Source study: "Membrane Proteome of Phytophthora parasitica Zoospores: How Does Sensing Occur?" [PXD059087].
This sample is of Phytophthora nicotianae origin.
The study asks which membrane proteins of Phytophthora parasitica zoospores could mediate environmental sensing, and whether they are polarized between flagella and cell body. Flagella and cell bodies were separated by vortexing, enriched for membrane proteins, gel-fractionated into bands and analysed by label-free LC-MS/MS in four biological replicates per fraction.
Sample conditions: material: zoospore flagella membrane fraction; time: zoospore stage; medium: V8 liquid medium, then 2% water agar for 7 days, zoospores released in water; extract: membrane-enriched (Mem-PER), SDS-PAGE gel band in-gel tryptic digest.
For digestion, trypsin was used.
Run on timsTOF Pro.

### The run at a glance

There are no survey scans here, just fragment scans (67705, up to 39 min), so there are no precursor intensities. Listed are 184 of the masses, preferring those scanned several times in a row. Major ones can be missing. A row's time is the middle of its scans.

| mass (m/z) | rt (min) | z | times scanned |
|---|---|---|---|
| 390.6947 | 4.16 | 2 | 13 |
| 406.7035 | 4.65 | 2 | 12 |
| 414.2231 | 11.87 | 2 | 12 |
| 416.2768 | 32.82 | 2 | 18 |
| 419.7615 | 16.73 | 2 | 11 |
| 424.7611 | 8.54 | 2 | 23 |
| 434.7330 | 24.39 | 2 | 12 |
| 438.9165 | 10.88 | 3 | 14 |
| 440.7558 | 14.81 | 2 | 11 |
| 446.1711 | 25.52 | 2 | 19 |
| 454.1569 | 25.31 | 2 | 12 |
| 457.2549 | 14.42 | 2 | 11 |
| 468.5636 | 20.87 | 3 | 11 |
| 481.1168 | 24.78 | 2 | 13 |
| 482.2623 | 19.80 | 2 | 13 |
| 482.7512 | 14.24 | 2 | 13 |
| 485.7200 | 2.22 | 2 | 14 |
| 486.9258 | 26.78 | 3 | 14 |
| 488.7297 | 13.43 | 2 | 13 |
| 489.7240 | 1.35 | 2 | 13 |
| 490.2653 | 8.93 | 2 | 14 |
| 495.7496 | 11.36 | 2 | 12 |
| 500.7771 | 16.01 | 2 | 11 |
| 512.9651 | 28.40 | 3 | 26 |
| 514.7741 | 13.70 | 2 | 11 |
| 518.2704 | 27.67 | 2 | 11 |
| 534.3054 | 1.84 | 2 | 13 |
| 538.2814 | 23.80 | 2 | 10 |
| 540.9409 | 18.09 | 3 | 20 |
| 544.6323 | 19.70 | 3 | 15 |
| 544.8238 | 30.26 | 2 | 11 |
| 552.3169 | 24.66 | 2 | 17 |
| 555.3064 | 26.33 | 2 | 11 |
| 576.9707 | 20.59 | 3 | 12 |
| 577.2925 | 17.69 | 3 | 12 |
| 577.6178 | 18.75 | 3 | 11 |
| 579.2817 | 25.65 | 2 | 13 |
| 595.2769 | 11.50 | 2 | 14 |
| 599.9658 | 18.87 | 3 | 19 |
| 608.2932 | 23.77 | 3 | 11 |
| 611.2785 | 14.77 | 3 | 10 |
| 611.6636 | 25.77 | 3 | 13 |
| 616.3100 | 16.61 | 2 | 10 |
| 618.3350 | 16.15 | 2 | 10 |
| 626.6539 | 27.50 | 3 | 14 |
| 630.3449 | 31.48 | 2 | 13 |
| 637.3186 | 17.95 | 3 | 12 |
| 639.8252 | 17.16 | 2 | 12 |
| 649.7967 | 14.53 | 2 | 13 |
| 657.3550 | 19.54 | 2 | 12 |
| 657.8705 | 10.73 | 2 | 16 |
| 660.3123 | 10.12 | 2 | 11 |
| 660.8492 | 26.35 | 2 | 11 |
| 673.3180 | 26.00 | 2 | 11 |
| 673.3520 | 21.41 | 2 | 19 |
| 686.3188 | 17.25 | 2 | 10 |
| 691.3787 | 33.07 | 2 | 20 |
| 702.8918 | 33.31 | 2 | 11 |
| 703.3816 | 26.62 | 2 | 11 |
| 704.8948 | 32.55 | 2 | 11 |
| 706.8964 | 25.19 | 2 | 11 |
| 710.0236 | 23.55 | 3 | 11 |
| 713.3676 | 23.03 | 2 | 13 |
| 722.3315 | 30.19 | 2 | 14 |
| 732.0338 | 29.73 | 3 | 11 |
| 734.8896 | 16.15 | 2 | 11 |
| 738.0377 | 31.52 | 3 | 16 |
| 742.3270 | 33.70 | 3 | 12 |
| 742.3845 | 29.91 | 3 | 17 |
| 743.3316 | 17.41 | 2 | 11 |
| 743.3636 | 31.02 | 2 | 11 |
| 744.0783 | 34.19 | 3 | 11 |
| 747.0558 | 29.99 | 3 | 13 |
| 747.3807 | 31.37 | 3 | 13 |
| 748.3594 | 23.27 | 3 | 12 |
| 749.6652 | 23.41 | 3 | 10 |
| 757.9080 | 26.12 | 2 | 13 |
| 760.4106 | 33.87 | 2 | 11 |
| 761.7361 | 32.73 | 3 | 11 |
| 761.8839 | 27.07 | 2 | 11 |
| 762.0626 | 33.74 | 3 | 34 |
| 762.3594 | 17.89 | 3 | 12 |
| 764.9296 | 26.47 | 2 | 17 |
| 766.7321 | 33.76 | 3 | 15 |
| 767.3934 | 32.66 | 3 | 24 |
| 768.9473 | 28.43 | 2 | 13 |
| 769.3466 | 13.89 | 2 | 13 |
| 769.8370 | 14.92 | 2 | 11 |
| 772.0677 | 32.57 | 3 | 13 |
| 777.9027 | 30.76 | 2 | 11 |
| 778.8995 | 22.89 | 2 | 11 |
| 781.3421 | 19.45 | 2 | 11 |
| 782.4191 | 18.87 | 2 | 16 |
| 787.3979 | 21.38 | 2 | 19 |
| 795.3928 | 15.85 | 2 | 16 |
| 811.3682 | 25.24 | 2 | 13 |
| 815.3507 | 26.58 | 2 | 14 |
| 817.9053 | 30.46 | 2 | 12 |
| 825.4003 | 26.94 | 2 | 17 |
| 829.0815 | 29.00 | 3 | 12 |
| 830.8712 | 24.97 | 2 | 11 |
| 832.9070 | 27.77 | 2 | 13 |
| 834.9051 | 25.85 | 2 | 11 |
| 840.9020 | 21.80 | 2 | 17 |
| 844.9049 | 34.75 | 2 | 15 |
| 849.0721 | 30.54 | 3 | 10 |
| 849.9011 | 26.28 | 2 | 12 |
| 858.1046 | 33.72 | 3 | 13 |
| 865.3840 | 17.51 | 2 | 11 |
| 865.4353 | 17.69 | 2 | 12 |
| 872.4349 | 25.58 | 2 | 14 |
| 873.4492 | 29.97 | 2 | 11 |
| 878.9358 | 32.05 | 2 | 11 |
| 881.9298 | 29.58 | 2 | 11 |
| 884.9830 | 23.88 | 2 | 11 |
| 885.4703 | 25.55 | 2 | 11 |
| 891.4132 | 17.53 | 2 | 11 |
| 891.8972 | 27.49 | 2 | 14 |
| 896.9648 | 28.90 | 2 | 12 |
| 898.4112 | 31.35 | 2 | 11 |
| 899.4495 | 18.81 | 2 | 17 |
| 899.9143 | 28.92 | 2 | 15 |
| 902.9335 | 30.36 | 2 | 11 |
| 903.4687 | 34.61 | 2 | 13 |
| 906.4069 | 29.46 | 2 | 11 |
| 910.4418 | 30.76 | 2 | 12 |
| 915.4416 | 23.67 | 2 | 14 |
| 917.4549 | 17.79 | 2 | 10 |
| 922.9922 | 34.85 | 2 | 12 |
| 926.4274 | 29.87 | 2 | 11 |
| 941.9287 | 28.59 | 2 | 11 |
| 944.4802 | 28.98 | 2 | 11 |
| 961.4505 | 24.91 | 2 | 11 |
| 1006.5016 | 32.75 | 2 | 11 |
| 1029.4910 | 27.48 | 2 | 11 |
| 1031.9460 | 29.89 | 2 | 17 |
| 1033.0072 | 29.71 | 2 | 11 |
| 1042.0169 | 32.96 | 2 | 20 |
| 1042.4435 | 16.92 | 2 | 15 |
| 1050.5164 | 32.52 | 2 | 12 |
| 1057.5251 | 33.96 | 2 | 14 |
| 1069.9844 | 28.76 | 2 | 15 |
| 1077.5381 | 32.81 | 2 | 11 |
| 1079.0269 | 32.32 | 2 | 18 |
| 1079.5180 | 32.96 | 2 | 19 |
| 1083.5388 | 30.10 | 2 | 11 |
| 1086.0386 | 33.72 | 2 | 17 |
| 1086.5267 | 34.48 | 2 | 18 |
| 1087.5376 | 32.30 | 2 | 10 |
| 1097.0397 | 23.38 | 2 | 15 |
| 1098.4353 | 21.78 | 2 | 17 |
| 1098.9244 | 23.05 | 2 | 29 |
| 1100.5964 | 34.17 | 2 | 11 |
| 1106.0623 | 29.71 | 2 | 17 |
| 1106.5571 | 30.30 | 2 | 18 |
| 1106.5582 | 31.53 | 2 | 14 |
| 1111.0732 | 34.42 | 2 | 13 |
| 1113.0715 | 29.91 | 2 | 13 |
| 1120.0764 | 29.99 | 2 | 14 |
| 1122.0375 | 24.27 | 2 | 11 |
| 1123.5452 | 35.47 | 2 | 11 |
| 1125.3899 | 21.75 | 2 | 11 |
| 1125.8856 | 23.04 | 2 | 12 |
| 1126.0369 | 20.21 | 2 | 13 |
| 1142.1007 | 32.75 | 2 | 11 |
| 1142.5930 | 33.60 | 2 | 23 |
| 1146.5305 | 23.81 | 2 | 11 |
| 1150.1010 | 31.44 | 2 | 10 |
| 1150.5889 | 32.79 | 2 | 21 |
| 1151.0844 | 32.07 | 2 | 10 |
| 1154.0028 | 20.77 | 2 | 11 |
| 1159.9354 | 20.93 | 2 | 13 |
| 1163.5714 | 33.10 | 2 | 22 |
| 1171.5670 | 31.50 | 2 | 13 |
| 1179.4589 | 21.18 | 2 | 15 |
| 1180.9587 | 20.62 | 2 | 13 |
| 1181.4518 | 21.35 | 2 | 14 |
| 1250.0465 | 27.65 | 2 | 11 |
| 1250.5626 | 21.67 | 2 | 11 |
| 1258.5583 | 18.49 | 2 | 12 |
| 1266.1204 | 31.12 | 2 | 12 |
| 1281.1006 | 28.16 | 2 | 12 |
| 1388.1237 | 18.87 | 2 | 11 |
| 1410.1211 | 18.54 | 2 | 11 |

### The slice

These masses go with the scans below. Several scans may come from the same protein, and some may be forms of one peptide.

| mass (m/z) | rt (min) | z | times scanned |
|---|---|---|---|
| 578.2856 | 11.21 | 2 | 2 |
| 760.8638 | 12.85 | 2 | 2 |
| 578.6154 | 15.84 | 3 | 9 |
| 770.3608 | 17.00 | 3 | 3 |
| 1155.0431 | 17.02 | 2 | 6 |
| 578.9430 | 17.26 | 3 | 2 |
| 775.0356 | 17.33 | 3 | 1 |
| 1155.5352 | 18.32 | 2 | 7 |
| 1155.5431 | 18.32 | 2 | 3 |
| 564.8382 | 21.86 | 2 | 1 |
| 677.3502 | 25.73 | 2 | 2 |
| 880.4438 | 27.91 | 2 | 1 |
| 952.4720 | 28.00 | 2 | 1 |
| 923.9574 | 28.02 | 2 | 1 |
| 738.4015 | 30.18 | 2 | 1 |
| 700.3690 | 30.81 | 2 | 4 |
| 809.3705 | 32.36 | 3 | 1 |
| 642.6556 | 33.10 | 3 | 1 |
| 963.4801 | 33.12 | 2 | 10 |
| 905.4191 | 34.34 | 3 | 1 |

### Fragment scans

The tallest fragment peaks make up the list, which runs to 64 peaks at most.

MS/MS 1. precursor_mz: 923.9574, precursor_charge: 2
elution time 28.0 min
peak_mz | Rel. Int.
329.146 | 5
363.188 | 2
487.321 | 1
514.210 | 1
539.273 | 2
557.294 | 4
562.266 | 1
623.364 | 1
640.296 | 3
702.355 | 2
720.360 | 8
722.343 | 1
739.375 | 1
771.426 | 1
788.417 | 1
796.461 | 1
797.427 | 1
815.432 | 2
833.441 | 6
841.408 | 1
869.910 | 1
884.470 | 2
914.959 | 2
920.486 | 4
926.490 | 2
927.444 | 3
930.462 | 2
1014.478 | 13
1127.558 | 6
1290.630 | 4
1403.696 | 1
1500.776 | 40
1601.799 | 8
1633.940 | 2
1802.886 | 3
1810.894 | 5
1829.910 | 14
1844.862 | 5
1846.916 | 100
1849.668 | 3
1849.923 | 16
Peptide call: SGTTPLYLSSTVNYDTK - secure
Source protein: Uncharacterized protein (AM587_10004340, A0A0W8CW84)
Assignments: b4-H2O (329.146), y3 (363.188), b6 (557.294), y5 (640.296), y12++ (702.355), b7 (720.360), y6-NH3 (722.343), y6 (739.375), b8-H2O (815.432), b8 (833.441), parent-H2O++ (914.959), b9 (920.486), y8 (927.444), y9 (1014.478), y10 (1127.558), y11 (1290.630), y12 (1403.696), y13 (1500.776), y14 (1601.799), parent (1846.916)

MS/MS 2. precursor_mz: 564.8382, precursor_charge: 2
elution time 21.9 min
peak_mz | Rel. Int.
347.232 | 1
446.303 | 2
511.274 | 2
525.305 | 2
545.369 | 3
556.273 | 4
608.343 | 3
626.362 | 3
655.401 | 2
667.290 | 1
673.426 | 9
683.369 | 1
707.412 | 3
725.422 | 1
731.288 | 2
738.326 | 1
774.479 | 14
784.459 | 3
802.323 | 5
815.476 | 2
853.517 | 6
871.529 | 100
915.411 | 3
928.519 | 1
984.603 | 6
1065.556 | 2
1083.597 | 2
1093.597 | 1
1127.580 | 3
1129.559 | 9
Peptide call: SGLPTQVVTVK - secure
Source protein: Uncharacterized protein (AM587_10004340, A0A0W8CW84)
Assignments: y3 (347.232), y4 (446.303), PTQVV internal (525.305), y5 (545.369), y6 (673.426), b7 (683.369), y7 (774.479), y8-H2O (853.517), y8 (871.529), y9 (984.603)

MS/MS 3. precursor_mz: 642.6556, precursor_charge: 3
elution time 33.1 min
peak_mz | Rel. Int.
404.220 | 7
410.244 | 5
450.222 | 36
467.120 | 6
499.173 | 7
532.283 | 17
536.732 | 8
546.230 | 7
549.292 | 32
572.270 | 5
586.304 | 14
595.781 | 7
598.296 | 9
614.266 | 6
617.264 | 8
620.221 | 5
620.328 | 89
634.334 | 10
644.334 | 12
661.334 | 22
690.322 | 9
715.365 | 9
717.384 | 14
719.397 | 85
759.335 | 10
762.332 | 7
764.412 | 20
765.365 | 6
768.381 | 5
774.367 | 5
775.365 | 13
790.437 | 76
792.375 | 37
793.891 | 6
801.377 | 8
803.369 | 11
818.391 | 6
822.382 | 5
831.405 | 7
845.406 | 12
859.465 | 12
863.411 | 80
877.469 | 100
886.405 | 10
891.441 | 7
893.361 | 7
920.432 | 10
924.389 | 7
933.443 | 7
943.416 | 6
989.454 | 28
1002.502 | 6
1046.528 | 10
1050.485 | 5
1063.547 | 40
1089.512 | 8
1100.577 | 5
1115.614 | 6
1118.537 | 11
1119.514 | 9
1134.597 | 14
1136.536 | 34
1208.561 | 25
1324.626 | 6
Peptide call: VFGAGATGMAWSAVAVSESK - probable
Source protein: Uncharacterized protein (AM587_10004340, A0A0W8CW84)
Assignments: y4 (450.222), y10++ (532.283), y5 (549.292), b7-H2O (586.304), y6 (620.328), b8 (661.334), y7 (719.397), b9-H2O (774.367), y8 (790.437), b9 (792.375), y18-H2O++ (831.405), b10-H2O (845.406), y9-H2O (859.465), b10 (863.411), y9 (877.469), y10-NH3 (1046.528), y10 (1063.547), y11 (1134.597), b12 (1136.536)

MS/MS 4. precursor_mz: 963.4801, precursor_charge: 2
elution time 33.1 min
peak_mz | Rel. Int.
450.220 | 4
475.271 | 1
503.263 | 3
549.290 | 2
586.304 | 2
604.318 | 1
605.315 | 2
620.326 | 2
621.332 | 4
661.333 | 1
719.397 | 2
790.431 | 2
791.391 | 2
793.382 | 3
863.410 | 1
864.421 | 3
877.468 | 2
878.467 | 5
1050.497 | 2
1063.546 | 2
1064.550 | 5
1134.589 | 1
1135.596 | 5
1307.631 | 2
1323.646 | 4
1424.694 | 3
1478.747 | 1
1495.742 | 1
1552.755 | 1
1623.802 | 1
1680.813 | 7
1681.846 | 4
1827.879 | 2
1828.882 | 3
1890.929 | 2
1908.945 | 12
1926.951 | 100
The same neutral mass as scan 3, at another charge and at about the same time. Recurring here: that scan's y4, y5, y6, y7, y8, y9, y10 and y11.
Peptide call: VFGAGATGMAWSAVAVSESK - probable
Source protein: Uncharacterized protein (AM587_10004340, A0A0W8CW84)
Assignments: y4 (450.220), a6 (475.271), b6 (503.263), y5 (549.290), b7-H2O (586.304), b7 (604.318), y6 (620.326), b8 (661.333), y7 (719.397), y8 (790.431), b10 (863.410), y9 (877.468), y10 (1063.546), y11 (1134.589)

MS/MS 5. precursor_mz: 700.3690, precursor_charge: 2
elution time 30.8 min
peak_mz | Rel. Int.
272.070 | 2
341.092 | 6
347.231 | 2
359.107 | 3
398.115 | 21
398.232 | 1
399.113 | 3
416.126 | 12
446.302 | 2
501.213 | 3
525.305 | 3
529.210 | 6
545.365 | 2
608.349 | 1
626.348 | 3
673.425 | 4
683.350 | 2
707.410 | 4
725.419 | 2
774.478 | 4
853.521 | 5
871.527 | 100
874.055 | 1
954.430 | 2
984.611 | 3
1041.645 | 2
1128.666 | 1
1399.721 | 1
Relative to scan 2, the neutral mass is about 271.06 Da heavier. The peaks in common include scan 2's y3, y4, y5, y6, y7, y8 and y9. Shifted by that mass: that scan's b7 to 954.430 (b9 here).
Peptide call: C(+57.02)Q(-17.03)SGLPTQVVTVK - probable
Source protein: Uncharacterized protein (AM587_10004340, A0A0W8CW84)
Assignments: b2 (272.070), b3-H2O (341.092), y3 (347.231), b3 (359.107), b4-H2O (398.115), b4 (416.126), y4 (446.302), a5 (501.213), PTQVV internal (525.305), b5 (529.210), y5 (545.365), y6 (673.425), y7 (774.478), y8-H2O (853.521), y8 (871.527), b9 (954.430), y9 (984.611), y10 (1041.645), y11 (1128.666)

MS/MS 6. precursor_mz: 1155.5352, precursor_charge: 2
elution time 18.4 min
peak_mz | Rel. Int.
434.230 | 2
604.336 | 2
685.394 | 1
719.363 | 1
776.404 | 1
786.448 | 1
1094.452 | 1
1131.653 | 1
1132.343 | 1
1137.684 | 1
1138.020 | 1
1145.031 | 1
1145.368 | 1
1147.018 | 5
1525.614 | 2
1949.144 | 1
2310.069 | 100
Peptide call: LTVTAAQTANSC(+57.02)NSDGN(+0.98)GIADTK - uncertain
Source protein: Uncharacterized protein (AM587_10004340, A0A0W8CW84), if the peptide is right
Assignments: y4 (434.230), y6 (604.336), b7 (685.394), y7 (719.363), b8 (786.448), parent-NH3++ (1147.018), parent (2310.069)

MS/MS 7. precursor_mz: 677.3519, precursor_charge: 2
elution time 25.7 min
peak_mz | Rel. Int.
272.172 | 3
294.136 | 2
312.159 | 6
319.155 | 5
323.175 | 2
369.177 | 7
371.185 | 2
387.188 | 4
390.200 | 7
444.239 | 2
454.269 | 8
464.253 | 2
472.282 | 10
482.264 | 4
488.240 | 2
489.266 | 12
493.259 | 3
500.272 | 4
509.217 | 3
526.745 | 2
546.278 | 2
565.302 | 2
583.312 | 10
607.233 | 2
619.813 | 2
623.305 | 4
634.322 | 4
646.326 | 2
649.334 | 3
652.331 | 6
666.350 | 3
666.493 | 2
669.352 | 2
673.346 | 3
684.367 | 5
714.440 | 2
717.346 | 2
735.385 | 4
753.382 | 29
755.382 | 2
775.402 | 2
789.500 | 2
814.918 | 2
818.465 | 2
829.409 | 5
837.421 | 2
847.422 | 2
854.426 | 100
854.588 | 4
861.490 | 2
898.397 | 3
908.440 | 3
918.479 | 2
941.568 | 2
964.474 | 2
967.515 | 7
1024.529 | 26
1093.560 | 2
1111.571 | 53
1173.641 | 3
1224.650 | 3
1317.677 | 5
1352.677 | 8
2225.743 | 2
Peptide call: ELSGITTYVADGK - secure
Source protein: Uncharacterized protein (AM587_10004340, A0A0W8CW84)
Assignments: b3-H2O (312.159), y3 (319.155), b4-H2O (369.177), b4 (387.188), y4 (390.200), b5-H2O (482.264), y5 (489.266), b5 (500.272), b6-H2O (583.312), y6-H2O (634.322), y6 (652.331), b7-H2O (684.367), y7 (753.382), b8-H2O (847.422), y8 (854.426), y9 (967.515), y10 (1024.529), y11-H2O (1093.560), y11 (1111.571), y12 (1224.650)

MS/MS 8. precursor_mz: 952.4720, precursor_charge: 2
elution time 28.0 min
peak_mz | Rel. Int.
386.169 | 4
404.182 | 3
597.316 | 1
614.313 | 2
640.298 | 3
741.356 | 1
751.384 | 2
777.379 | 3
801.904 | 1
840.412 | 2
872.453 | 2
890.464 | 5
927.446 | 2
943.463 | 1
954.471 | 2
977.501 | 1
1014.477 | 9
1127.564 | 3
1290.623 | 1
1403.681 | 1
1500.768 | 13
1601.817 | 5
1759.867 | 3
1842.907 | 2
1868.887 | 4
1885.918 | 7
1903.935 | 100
Relative to scan 1, this peptide measures about 57.03 Da heavier. Recurring here: that scan's y5, y8, y9, y10, y11, y12, y13 and y14. Moved by the same mass: scan 1's b6 to 614.313 (b7 here), b7 to 777.379 (b8 here), b8 to 890.464 (b9 here), b9 to 977.501 (b10 here).
Peptide call: GSGTTPLYLSSTVNYDTK - secure
Source protein: Uncharacterized protein (AM587_10004340, A0A0W8CW84)
Assignments: b5-H2O (386.169), b5 (404.182), b7 (614.313), y5 (640.298), b8 (777.379), y7 (840.412), b9-H2O (872.453), b9 (890.464), y8 (927.446), parent-H2O++ (943.463), b10 (977.501), y9 (1014.477), y10 (1127.564), y11 (1290.623), y12 (1403.681), y13 (1500.768), y14 (1601.817), y16 (1759.867), parent (1903.935)

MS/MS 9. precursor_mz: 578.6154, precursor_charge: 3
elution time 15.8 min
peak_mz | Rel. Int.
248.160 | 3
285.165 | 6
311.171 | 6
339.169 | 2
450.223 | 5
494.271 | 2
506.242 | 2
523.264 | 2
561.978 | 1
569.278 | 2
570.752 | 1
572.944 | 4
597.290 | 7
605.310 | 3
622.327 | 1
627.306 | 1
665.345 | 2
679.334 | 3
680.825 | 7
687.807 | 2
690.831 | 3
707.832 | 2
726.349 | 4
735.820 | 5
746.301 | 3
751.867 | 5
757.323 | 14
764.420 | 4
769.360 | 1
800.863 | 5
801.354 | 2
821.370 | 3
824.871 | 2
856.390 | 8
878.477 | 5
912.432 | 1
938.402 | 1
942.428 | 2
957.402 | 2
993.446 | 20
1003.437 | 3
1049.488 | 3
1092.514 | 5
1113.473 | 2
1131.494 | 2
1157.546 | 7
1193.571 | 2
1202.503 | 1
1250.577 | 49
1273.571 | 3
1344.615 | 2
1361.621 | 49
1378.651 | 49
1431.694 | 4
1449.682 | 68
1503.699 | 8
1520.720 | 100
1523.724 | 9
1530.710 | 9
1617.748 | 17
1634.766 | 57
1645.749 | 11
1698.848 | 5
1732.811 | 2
Peptide call: VNAAQGTVHVC(+57.02)FSDTK - secure
Source protein: Uncharacterized protein (AM587_10004340, A0A0W8CW84)
Assignments: y2 (248.160), b4-NH3 (339.169), y4 (450.223), b6-H2O (523.264), b11++ (569.278), parent-NH3+++ (572.944), y5 (597.290), y12-H2O++ (680.825), y14-H2O++ (751.867), y6 (757.323), y7 (856.390), y8 (993.446), y9 (1092.514), y10 (1193.571), y11 (1250.577), y12-NH3 (1361.621), y12 (1378.651), y13-H2O (1431.694), y13 (1449.682), y14-NH3 (1503.699), y14 (1520.720), y15-NH3 (1617.748), y15 (1634.766)

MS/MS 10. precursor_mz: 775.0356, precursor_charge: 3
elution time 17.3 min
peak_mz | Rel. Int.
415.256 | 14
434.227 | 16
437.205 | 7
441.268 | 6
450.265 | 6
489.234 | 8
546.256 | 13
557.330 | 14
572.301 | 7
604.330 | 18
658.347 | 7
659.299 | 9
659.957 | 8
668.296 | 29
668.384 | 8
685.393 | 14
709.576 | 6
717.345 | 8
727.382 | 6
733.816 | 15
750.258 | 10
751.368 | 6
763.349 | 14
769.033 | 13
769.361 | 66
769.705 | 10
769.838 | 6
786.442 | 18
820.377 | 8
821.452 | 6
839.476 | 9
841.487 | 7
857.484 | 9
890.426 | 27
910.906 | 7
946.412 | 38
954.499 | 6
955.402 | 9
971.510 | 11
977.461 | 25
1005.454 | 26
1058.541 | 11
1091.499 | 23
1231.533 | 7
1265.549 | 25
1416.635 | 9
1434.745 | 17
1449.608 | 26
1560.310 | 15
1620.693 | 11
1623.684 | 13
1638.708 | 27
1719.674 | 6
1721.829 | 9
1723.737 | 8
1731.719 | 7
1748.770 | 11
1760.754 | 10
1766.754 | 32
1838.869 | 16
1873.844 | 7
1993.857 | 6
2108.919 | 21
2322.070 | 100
Peptide call: LTVTAAQTANSC(+71.04)NSDGNGIADTK - probable
Source protein: Uncharacterized protein (AM587_10004340, A0A0W8CW84)
Assignments: b4 (415.256), y4 (434.227), y9-NH3++ (437.205), y10++ (489.234), y11++ (546.256), b6 (557.330), y6 (604.330), b7 (685.393), y14++ (733.816), parent-H2O+++ (769.033), parent-NH3+++ (769.361), b8 (786.442), b9-H2O (839.476), b9 (857.484), y9 (890.426), y18-NH3++ (910.906), y19-NH3++ (946.412), b10-NH3 (954.499), b10 (971.510), y10 (977.461), y20++ (1005.454), b11 (1058.541), y11 (1091.499), y12 (1265.549), b14-NH3 (1416.635), y14-NH3 (1449.608), y16-H2O (1620.693), y16 (1638.708), y17-H2O (1748.770), y17 (1766.754)

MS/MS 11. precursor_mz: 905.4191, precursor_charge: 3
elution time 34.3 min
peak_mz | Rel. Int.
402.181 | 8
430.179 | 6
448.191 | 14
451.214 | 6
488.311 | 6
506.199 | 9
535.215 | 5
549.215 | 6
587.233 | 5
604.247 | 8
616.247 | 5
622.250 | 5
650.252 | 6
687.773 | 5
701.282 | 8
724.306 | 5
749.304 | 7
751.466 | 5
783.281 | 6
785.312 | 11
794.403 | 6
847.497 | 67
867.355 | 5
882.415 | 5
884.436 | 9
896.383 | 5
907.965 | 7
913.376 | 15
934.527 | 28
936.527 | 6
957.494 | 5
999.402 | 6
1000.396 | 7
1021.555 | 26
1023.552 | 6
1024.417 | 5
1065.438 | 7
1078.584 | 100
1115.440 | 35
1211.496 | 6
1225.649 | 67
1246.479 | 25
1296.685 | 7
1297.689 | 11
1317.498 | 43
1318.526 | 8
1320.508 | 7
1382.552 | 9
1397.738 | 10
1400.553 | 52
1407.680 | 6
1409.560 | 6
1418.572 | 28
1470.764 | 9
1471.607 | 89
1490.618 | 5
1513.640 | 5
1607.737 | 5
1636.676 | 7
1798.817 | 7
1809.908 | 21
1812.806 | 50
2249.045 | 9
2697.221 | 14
Peptide call: C(+71.04)SSVSSYQSDMATAFGSSPYVIVEK - favoured
Source protein: Uncharacterized protein (AM587_10004340, A0A0W8CW84), if the peptide is right
Assignments: b4-H2O (430.179), b4 (448.191), y4 (488.311), b5 (535.215), b6-H2O (604.247), b6 (622.250), b7 (785.312), y7 (847.497), b8 (913.376), y8 (934.527), b9 (1000.396), y9 (1021.555), y10 (1078.584), b10 (1115.440), y11 (1225.649), b11 (1246.479), y12 (1296.685), b12 (1317.498), y13 (1397.738), b13-H2O (1400.553), b13 (1418.572), b14-H2O (1471.607), b15 (1636.676), y21-H2O (2249.045)

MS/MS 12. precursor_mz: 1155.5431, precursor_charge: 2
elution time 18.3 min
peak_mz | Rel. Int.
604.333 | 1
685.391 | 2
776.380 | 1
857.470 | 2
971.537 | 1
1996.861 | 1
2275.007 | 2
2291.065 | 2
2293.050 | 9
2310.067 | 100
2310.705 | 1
Compared with scan 10, this peptide measures about 13.01 Da lighter. The peaks in common include scan 10's b7, b9 and y6.
Peptide call: LTVTAAQTANSC(+57.02)NSDGN(+0.98)GIADTK - uncertain
Source protein: Uncharacterized protein (AM587_10004340, A0A0W8CW84), if the peptide is right
Assignments: y6 (604.333), b7 (685.391), y8 (776.380), b9 (857.470), y20 (1996.861), parent (2310.067)

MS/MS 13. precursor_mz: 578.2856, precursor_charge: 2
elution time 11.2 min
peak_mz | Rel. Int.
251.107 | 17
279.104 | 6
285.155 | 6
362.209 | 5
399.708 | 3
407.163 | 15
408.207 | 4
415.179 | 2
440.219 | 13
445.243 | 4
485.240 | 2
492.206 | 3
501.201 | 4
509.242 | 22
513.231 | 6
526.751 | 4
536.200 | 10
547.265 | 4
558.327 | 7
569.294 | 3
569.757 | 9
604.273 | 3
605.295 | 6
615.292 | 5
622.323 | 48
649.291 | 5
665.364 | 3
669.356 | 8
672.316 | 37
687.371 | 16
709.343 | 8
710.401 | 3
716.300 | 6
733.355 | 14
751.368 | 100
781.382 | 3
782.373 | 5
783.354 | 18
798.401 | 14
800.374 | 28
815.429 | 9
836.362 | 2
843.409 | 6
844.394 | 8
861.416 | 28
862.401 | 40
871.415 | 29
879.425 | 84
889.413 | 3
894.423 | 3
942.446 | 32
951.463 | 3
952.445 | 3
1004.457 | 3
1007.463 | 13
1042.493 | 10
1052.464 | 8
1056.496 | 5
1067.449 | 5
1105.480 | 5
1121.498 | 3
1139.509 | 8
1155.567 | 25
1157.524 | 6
Against scan 9, the neutral mass is about 578.27 Da lighter. Moved by the same mass: that scan's y8 to 415.179 (y3 here), y10 to 615.292 (y5 here), y11 to 672.316 (y6 here), y12 to 800.374 (y7 here), y13 to 871.415 (y8 here).
Peptide call: VNAAQGTVHVC(+57.02) - secure
Source protein: Uncharacterized protein (AM587_10004340, A0A0W8CW84)
Assignments: b3 (285.155), y3 (415.179), y5 (615.292), y6 (672.316), y7-H2O (782.373), y7-NH3 (783.354), y7 (800.374), b9-NH3 (861.416), y8 (871.415), y9 (942.446), y10 (1056.496), parent (1155.567)

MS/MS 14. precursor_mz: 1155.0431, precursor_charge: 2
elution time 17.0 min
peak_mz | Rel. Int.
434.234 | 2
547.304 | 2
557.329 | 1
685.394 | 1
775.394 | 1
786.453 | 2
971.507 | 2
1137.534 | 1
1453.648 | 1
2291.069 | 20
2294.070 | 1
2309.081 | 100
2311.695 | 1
Compared with scan 10, this peptide measures about 14.01 Da lighter. Shared peaks include that scan's b6, b7 and b10.
Peptide call: LTVTAAQTANSC(+57.02)NSDGNGIADTK - uncertain
Source protein: Uncharacterized protein (AM587_10004340, A0A0W8CW84), if the peptide is right
Assignments: y5 (547.304), b6 (557.329), b7 (685.394), y8 (775.394), b10 (971.507)

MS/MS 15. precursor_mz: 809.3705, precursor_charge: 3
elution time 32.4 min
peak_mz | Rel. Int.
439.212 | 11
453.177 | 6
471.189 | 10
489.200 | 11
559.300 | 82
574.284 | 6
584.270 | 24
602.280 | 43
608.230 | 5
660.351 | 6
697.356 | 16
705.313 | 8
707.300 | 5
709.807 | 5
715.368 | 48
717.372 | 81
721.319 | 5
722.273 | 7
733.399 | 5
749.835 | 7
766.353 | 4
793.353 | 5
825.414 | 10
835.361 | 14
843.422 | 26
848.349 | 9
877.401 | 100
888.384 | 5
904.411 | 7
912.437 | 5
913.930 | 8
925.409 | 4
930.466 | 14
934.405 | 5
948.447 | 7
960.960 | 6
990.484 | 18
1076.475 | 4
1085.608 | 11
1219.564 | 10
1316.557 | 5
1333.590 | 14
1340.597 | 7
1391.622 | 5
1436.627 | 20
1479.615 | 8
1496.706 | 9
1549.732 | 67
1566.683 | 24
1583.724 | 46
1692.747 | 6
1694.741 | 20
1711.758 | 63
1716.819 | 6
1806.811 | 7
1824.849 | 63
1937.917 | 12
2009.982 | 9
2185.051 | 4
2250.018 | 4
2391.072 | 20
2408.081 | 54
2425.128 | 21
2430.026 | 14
Peptide call: SADGSAIIQSYNDNLC(+57.02)GTPWTR - secure
Source protein: Uncharacterized protein (AM587_10004340, A0A0W8CW84)
Assignments: y7++ (439.212), b6-H2O (471.189), b6 (489.200), y4 (559.300), a7 (574.284), b7-H2O (584.270), b7 (602.280), y5 (660.351), b8-H2O (697.356), b8 (715.368), y6 (717.372), b9-H2O (825.414), b9 (843.422), y7 (877.401), y15-NH3++ (904.411), b10-H2O (912.437), b10 (930.466), y16-NH3++ (960.960), y8 (990.484), b11-NH3 (1076.475), y10 (1219.564), y11-NH3 (1316.557), y11 (1333.590), b14 (1436.627), y12-NH3 (1479.615), b15 (1549.732), y13-NH3 (1566.683), y13 (1583.724), b16-NH3 (1692.747), y14-NH3 (1694.741), y14 (1711.758), y15-H2O (1806.811), y15 (1824.849), y16 (1937.917), y20-H2O (2250.018)

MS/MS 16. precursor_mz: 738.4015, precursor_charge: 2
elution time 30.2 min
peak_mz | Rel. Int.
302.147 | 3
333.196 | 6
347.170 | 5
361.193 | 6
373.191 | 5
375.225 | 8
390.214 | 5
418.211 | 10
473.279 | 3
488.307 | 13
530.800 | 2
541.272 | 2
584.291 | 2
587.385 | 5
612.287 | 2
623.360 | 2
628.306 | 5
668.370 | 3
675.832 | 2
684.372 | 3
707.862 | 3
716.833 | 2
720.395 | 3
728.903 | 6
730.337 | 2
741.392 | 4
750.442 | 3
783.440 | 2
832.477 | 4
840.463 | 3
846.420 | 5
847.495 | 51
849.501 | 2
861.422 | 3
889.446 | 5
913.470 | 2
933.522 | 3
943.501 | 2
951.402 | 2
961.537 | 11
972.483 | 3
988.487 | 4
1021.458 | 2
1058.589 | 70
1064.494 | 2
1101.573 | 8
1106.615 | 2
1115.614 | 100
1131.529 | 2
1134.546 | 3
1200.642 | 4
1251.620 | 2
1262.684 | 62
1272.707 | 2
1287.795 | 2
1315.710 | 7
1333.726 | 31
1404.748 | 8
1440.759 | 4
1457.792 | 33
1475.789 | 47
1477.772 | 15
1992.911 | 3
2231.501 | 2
Peptide call: AAAFGPNPYVIVEK - secure
Source protein: Uncharacterized protein (AM587_10004340, A0A0W8CW84)
Assignments: a4 (333.196), AAFG internal (347.170), b4 (361.193), AFGP internal (373.191), y3 (375.225), a5 (390.214), b5 (418.211), PYVI internal (473.279), y4 (488.307), y5 (587.385), b7-NH3 (612.287), PNPYVI internal (684.372), y6 (750.442), y7 (847.495), y8 (961.537), b10 (988.487), y9 (1058.589), b11 (1101.573), y10 (1115.614), b12 (1200.642), y11 (1262.684), y12-H2O (1315.710), y12 (1333.726), y13 (1404.748), parent (1475.789)

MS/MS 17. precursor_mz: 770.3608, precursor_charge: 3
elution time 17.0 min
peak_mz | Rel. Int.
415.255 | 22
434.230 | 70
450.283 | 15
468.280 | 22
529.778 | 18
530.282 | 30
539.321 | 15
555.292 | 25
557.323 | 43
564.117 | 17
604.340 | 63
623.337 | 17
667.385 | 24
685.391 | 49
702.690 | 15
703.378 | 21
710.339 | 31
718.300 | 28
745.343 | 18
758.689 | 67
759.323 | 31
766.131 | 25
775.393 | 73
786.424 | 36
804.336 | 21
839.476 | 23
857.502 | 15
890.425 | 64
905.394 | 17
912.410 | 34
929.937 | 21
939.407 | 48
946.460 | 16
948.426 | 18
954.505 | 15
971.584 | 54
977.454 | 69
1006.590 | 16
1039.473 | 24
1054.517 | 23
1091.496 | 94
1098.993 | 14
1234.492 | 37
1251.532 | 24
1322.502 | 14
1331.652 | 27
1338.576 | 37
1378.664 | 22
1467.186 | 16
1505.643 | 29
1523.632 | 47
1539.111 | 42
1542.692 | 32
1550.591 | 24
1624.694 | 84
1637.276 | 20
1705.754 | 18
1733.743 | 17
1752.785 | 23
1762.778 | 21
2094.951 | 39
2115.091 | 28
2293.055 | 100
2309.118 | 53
Compared with scan 10, this peptide measures about 14.02 Da lighter. The peaks in common include scan 10's b6, b7, b8, y4, y6, y9, y10 and y11. Shifted by that mass: scan 10's y12 to 1251.532, y16 to 1624.694.
Peptide call: LTVTAAQTANSC(+57.02)NSDGNGIADTK - secure
Source protein: Uncharacterized protein (AM587_10004340, A0A0W8CW84)
Assignments: b4 (415.255), y4 (434.230), b5-H2O (468.280), y5-NH3 (530.282), b6-H2O (539.321), b6 (557.323), y6 (604.340), b7-H2O (667.385), b7 (685.391), y14-NH3++ (718.300), y8 (775.393), b8 (786.424), y16-NH3++ (804.336), b9-H2O (839.476), y9 (890.425), y18++ (912.410), y19-NH3++ (939.407), b10-NH3 (954.505), y10 (977.454), y21-NH3++ (1039.473), y11 (1091.496), y12-NH3 (1234.492), y12 (1251.532), y13 (1338.576), y15-H2O (1505.643), y15 (1523.632), y16 (1624.694), b17 (1705.754), b18 (1762.778), y21 (2094.951)

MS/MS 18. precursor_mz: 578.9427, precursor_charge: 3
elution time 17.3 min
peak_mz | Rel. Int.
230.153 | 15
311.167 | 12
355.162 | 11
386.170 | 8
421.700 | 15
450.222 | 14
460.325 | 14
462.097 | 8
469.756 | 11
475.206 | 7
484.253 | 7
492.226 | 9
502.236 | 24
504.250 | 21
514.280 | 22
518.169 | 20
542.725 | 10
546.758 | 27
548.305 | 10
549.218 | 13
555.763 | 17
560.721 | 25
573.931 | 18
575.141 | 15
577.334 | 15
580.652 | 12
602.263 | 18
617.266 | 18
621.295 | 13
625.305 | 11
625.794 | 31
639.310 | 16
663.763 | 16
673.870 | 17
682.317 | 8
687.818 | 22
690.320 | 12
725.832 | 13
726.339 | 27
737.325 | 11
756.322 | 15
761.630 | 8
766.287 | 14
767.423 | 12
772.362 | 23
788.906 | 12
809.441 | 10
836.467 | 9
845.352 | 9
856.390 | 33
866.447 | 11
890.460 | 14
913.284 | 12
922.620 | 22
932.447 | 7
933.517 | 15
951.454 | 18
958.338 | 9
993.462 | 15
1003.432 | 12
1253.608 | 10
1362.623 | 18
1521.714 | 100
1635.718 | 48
Compared with scan 9, the neutral mass is about 0.98 Da heavier. The peaks in common include that scan's y4, y7 and y8. Moved by the same mass: scan 9's y14 to 1521.714, y15 to 1635.718.
Peptide call: VNAAQ(+0.98)GTVHVC(+57.02)FSDTK - probable
Source protein: Uncharacterized protein (AM587_10004340, A0A0W8CW84)
Assignments: y2-H2O (230.153), NAAQ(+0.98) internal (386.170), y4 (450.222), y9++ (546.758), b7-H2O (625.305), y11++ (625.794), y12++ (690.320), y13++ (725.832), y7 (856.390), y8 (993.462), y12-NH3 (1362.623), y14 (1521.714), y15 (1635.718)

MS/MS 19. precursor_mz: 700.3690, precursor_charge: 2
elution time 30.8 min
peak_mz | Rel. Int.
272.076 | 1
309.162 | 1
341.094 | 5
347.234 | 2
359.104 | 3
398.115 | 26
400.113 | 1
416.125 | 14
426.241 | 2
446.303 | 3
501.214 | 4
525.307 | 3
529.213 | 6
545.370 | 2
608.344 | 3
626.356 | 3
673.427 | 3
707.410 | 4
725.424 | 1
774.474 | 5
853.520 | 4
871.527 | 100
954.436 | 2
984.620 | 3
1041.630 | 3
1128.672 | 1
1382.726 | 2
The same precursor as scan 5 and at about the same time. The peaks in common include that scan's y4, y5, y6, y7, y8, y9, y10 and y11.
Peptide call: C(+57.02)Q(-17.03)SGLPTQVVTVK - probable
Source protein: Uncharacterized protein (AM587_10004340, A0A0W8CW84)
Assignments: b2 (272.076), b3-H2O (341.094), y3 (347.234), b3 (359.104), b4-H2O (398.115), b4 (416.125), y4 (446.303), a5 (501.214), PTQVV internal (525.307), b5 (529.213), y5 (545.370), PTQVVT internal (626.356), y6 (673.427), y7 (774.474), y8-H2O (853.520), y8 (871.527), b9 (954.436), y9 (984.620), y10 (1041.630), y11 (1128.672)

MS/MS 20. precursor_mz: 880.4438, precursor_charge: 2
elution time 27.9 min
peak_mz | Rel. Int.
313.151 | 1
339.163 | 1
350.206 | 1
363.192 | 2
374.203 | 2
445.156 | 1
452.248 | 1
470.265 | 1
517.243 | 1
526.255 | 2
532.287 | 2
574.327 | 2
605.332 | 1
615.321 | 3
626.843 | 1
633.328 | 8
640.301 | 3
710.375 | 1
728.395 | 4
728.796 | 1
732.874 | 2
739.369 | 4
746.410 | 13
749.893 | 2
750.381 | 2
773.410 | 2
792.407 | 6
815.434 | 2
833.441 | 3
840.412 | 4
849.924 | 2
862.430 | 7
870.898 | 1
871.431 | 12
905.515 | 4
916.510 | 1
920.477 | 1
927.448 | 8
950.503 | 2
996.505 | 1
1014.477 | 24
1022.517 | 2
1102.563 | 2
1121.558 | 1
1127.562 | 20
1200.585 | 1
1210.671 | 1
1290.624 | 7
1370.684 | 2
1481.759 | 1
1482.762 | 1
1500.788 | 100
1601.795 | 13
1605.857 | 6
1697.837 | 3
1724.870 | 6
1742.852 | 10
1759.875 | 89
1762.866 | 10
Against scan 1, the neutral mass is about 87.03 Da lighter. Recurring here: scan 1's y5, y6, y8, y9, y10, y11, y13 and y14. Moved by the same mass: scan 1's b6 to 470.265 (b5 here), b7 to 633.328 (b6 here), b8 to 746.410 (b7 here), b9 to 833.441 (b8 here).
Peptide call: GTTPLYLSSTVNYDTK - secure
Source protein: Uncharacterized protein (AM587_10004340, A0A0W8CW84)
Assignments: b4-H2O (339.163), y3 (363.192), b5-H2O (452.248), b5 (470.265), y4 (526.255), PLYLS internal (574.327), a6 (605.332), b6-H2O (615.321), b6 (633.328), y5 (640.301), b7-H2O (728.395), y6 (739.369), b7 (746.410), y14-H2O++ (792.407), b8-H2O (815.434), b8 (833.441), y7 (840.412), parent-H2O++ (871.431), b9 (920.477), y8 (927.448), y9 (1014.477), b11-H2O (1102.563), y10 (1127.562), y11 (1290.624), y13-H2O (1482.762), y13 (1500.788), y14 (1601.795), parent (1759.875)

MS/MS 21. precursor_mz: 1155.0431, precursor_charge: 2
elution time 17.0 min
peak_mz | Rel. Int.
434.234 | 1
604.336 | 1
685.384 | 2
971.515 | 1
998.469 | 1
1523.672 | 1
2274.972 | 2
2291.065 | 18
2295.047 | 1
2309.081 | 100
Relative to scan 10, this peptide measures about 14.01 Da lighter. Recurring here: that scan's b7, b10 and y6.
Peptide call: LTVTAAQTANSC(+57.02)NSDGNGIADTK - uncertain
Source protein: Uncharacterized protein (AM587_10004340, A0A0W8CW84), if the peptide is right
Assignments: y6 (604.336), b7 (685.384), b10 (971.515), parent (2309.081)

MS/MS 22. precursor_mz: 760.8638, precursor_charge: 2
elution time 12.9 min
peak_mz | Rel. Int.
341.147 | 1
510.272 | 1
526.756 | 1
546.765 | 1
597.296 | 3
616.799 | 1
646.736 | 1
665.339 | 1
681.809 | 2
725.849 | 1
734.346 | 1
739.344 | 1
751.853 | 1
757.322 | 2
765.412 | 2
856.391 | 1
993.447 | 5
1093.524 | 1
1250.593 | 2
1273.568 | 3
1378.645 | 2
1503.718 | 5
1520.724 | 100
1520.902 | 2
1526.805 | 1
Relative to scan 9, the neutral mass is about 213.11 Da lighter. Recurring here: scan 9's y5, y6, y7, y8, y11 and y12.
Peptide call: AAQGTVHVC(+57.02)FSDTK - secure
Source protein: Uncharacterized protein (AM587_10004340, A0A0W8CW84)
Assignments: b6-H2O (510.272), y9++ (546.765), y5 (597.296), y11-H2O++ (616.799), b7 (665.339), parent-H2O++ (751.853), y6 (757.322), y7 (856.391), y8 (993.447), y11 (1250.593), b12 (1273.568), y12 (1378.645), parent (1520.724)

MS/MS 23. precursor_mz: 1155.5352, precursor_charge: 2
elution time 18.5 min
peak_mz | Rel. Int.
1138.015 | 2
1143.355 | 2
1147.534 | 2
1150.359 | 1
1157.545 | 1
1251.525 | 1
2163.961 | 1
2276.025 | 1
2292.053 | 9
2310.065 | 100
Peptide call: LTVTAAQ(+0.98)TANSC(+57.02)NSDGNGIADTK - outside chance / LTVTAAQTAN(+0.98)SC(+57.02)NSDGNGIADTK - outside chance / LTVTAAQTANSC(+57.02)NSDGN(+0.98)GIADTK - outside chance / LTVTAAQTANSC(+57.02)NSDGNGIADTK selected as M+1 - outside chance
Source protein: Uncharacterized protein (AM587_10004340, A0A0W8CW84), if the peptide is right
Assignments (best match): y12 (1251.525), b22 (2163.961), parent (2310.065)

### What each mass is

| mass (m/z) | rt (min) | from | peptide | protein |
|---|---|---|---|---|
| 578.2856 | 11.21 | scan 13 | VNAAQGTVHVC(+57.02) | Uncharacterized protein (A0A0W8CW84) |
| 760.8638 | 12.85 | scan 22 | AAQGTVHVC(+57.02)FSDTK | Uncharacterized protein (A0A0W8CW84) |
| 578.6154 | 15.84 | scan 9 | VNAAQGTVHVC(+57.02)FSDTK | Uncharacterized protein (A0A0W8CW84) |
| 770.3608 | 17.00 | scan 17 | LTVTAAQTANSC(+57.02)NSDGNGIADTK | Uncharacterized protein (A0A0W8CW84) |
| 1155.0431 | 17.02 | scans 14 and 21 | LTVTAAQTANSC(+57.02)NSDGNGIADTK (uncertain) | Uncharacterized protein (A0A0W8CW84), if the peptide is right |
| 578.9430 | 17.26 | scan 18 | VNAAQ(+0.98)GTVHVC(+57.02)FSDTK | Uncharacterized protein (A0A0W8CW84) |
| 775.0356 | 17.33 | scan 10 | LTVTAAQTANSC(+71.04)NSDGNGIADTK | Uncharacterized protein (A0A0W8CW84) |
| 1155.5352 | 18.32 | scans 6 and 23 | LTVTAAQTANSC(+57.02)NSDGN(+0.98)GIADTK (uncertain) | Uncharacterized protein (A0A0W8CW84), if the peptide is right |
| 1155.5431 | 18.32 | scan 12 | LTVTAAQTANSC(+57.02)NSDGN(+0.98)GIADTK (uncertain) | Uncharacterized protein (A0A0W8CW84), if the peptide is right |
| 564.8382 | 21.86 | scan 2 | SGLPTQVVTVK | Uncharacterized protein (A0A0W8CW84) |
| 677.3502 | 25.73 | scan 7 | ELSGITTYVADGK | Uncharacterized protein (A0A0W8CW84) |
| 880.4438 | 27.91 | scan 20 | GTTPLYLSSTVNYDTK | Uncharacterized protein (A0A0W8CW84) |
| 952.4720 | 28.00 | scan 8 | GSGTTPLYLSSTVNYDTK | Uncharacterized protein (A0A0W8CW84) |
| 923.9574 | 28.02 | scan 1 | SGTTPLYLSSTVNYDTK | Uncharacterized protein (A0A0W8CW84) |
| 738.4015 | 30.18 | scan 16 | AAAFGPNPYVIVEK | Uncharacterized protein (A0A0W8CW84) |
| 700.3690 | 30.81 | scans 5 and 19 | C(+57.02)Q(-17.03)SGLPTQVVTVK | Uncharacterized protein (A0A0W8CW84) |
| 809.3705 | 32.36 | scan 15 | SADGSAIIQSYNDNLC(+57.02)GTPWTR | Uncharacterized protein (A0A0W8CW84) |
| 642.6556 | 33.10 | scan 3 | VFGAGATGMAWSAVAVSESK | Uncharacterized protein (A0A0W8CW84) |
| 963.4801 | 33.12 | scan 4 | VFGAGATGMAWSAVAVSESK | Uncharacterized protein (A0A0W8CW84) |
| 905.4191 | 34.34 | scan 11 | C(+71.04)SSVSSYQSDMATAFGSSPYVIVEK (uncertain) | Uncharacterized protein (A0A0W8CW84), if the peptide is right |

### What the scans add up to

- Scans 1, 2, 3, 4, 5, 7, 8, 9, 10, 13, 15, 16, 17, 18, 19, 20 and 22: 13 peptides of Uncharacterized protein (AM587_10004340, A0A0W8CW84). These scans cover residues 1973-1990, 2254-2298, 2322-2334, 2691-2704, 2715-2727 and 2766-2801 of its 3014 residues. Scans 6, 11, 12, 14, 21 and 23 may belong here too.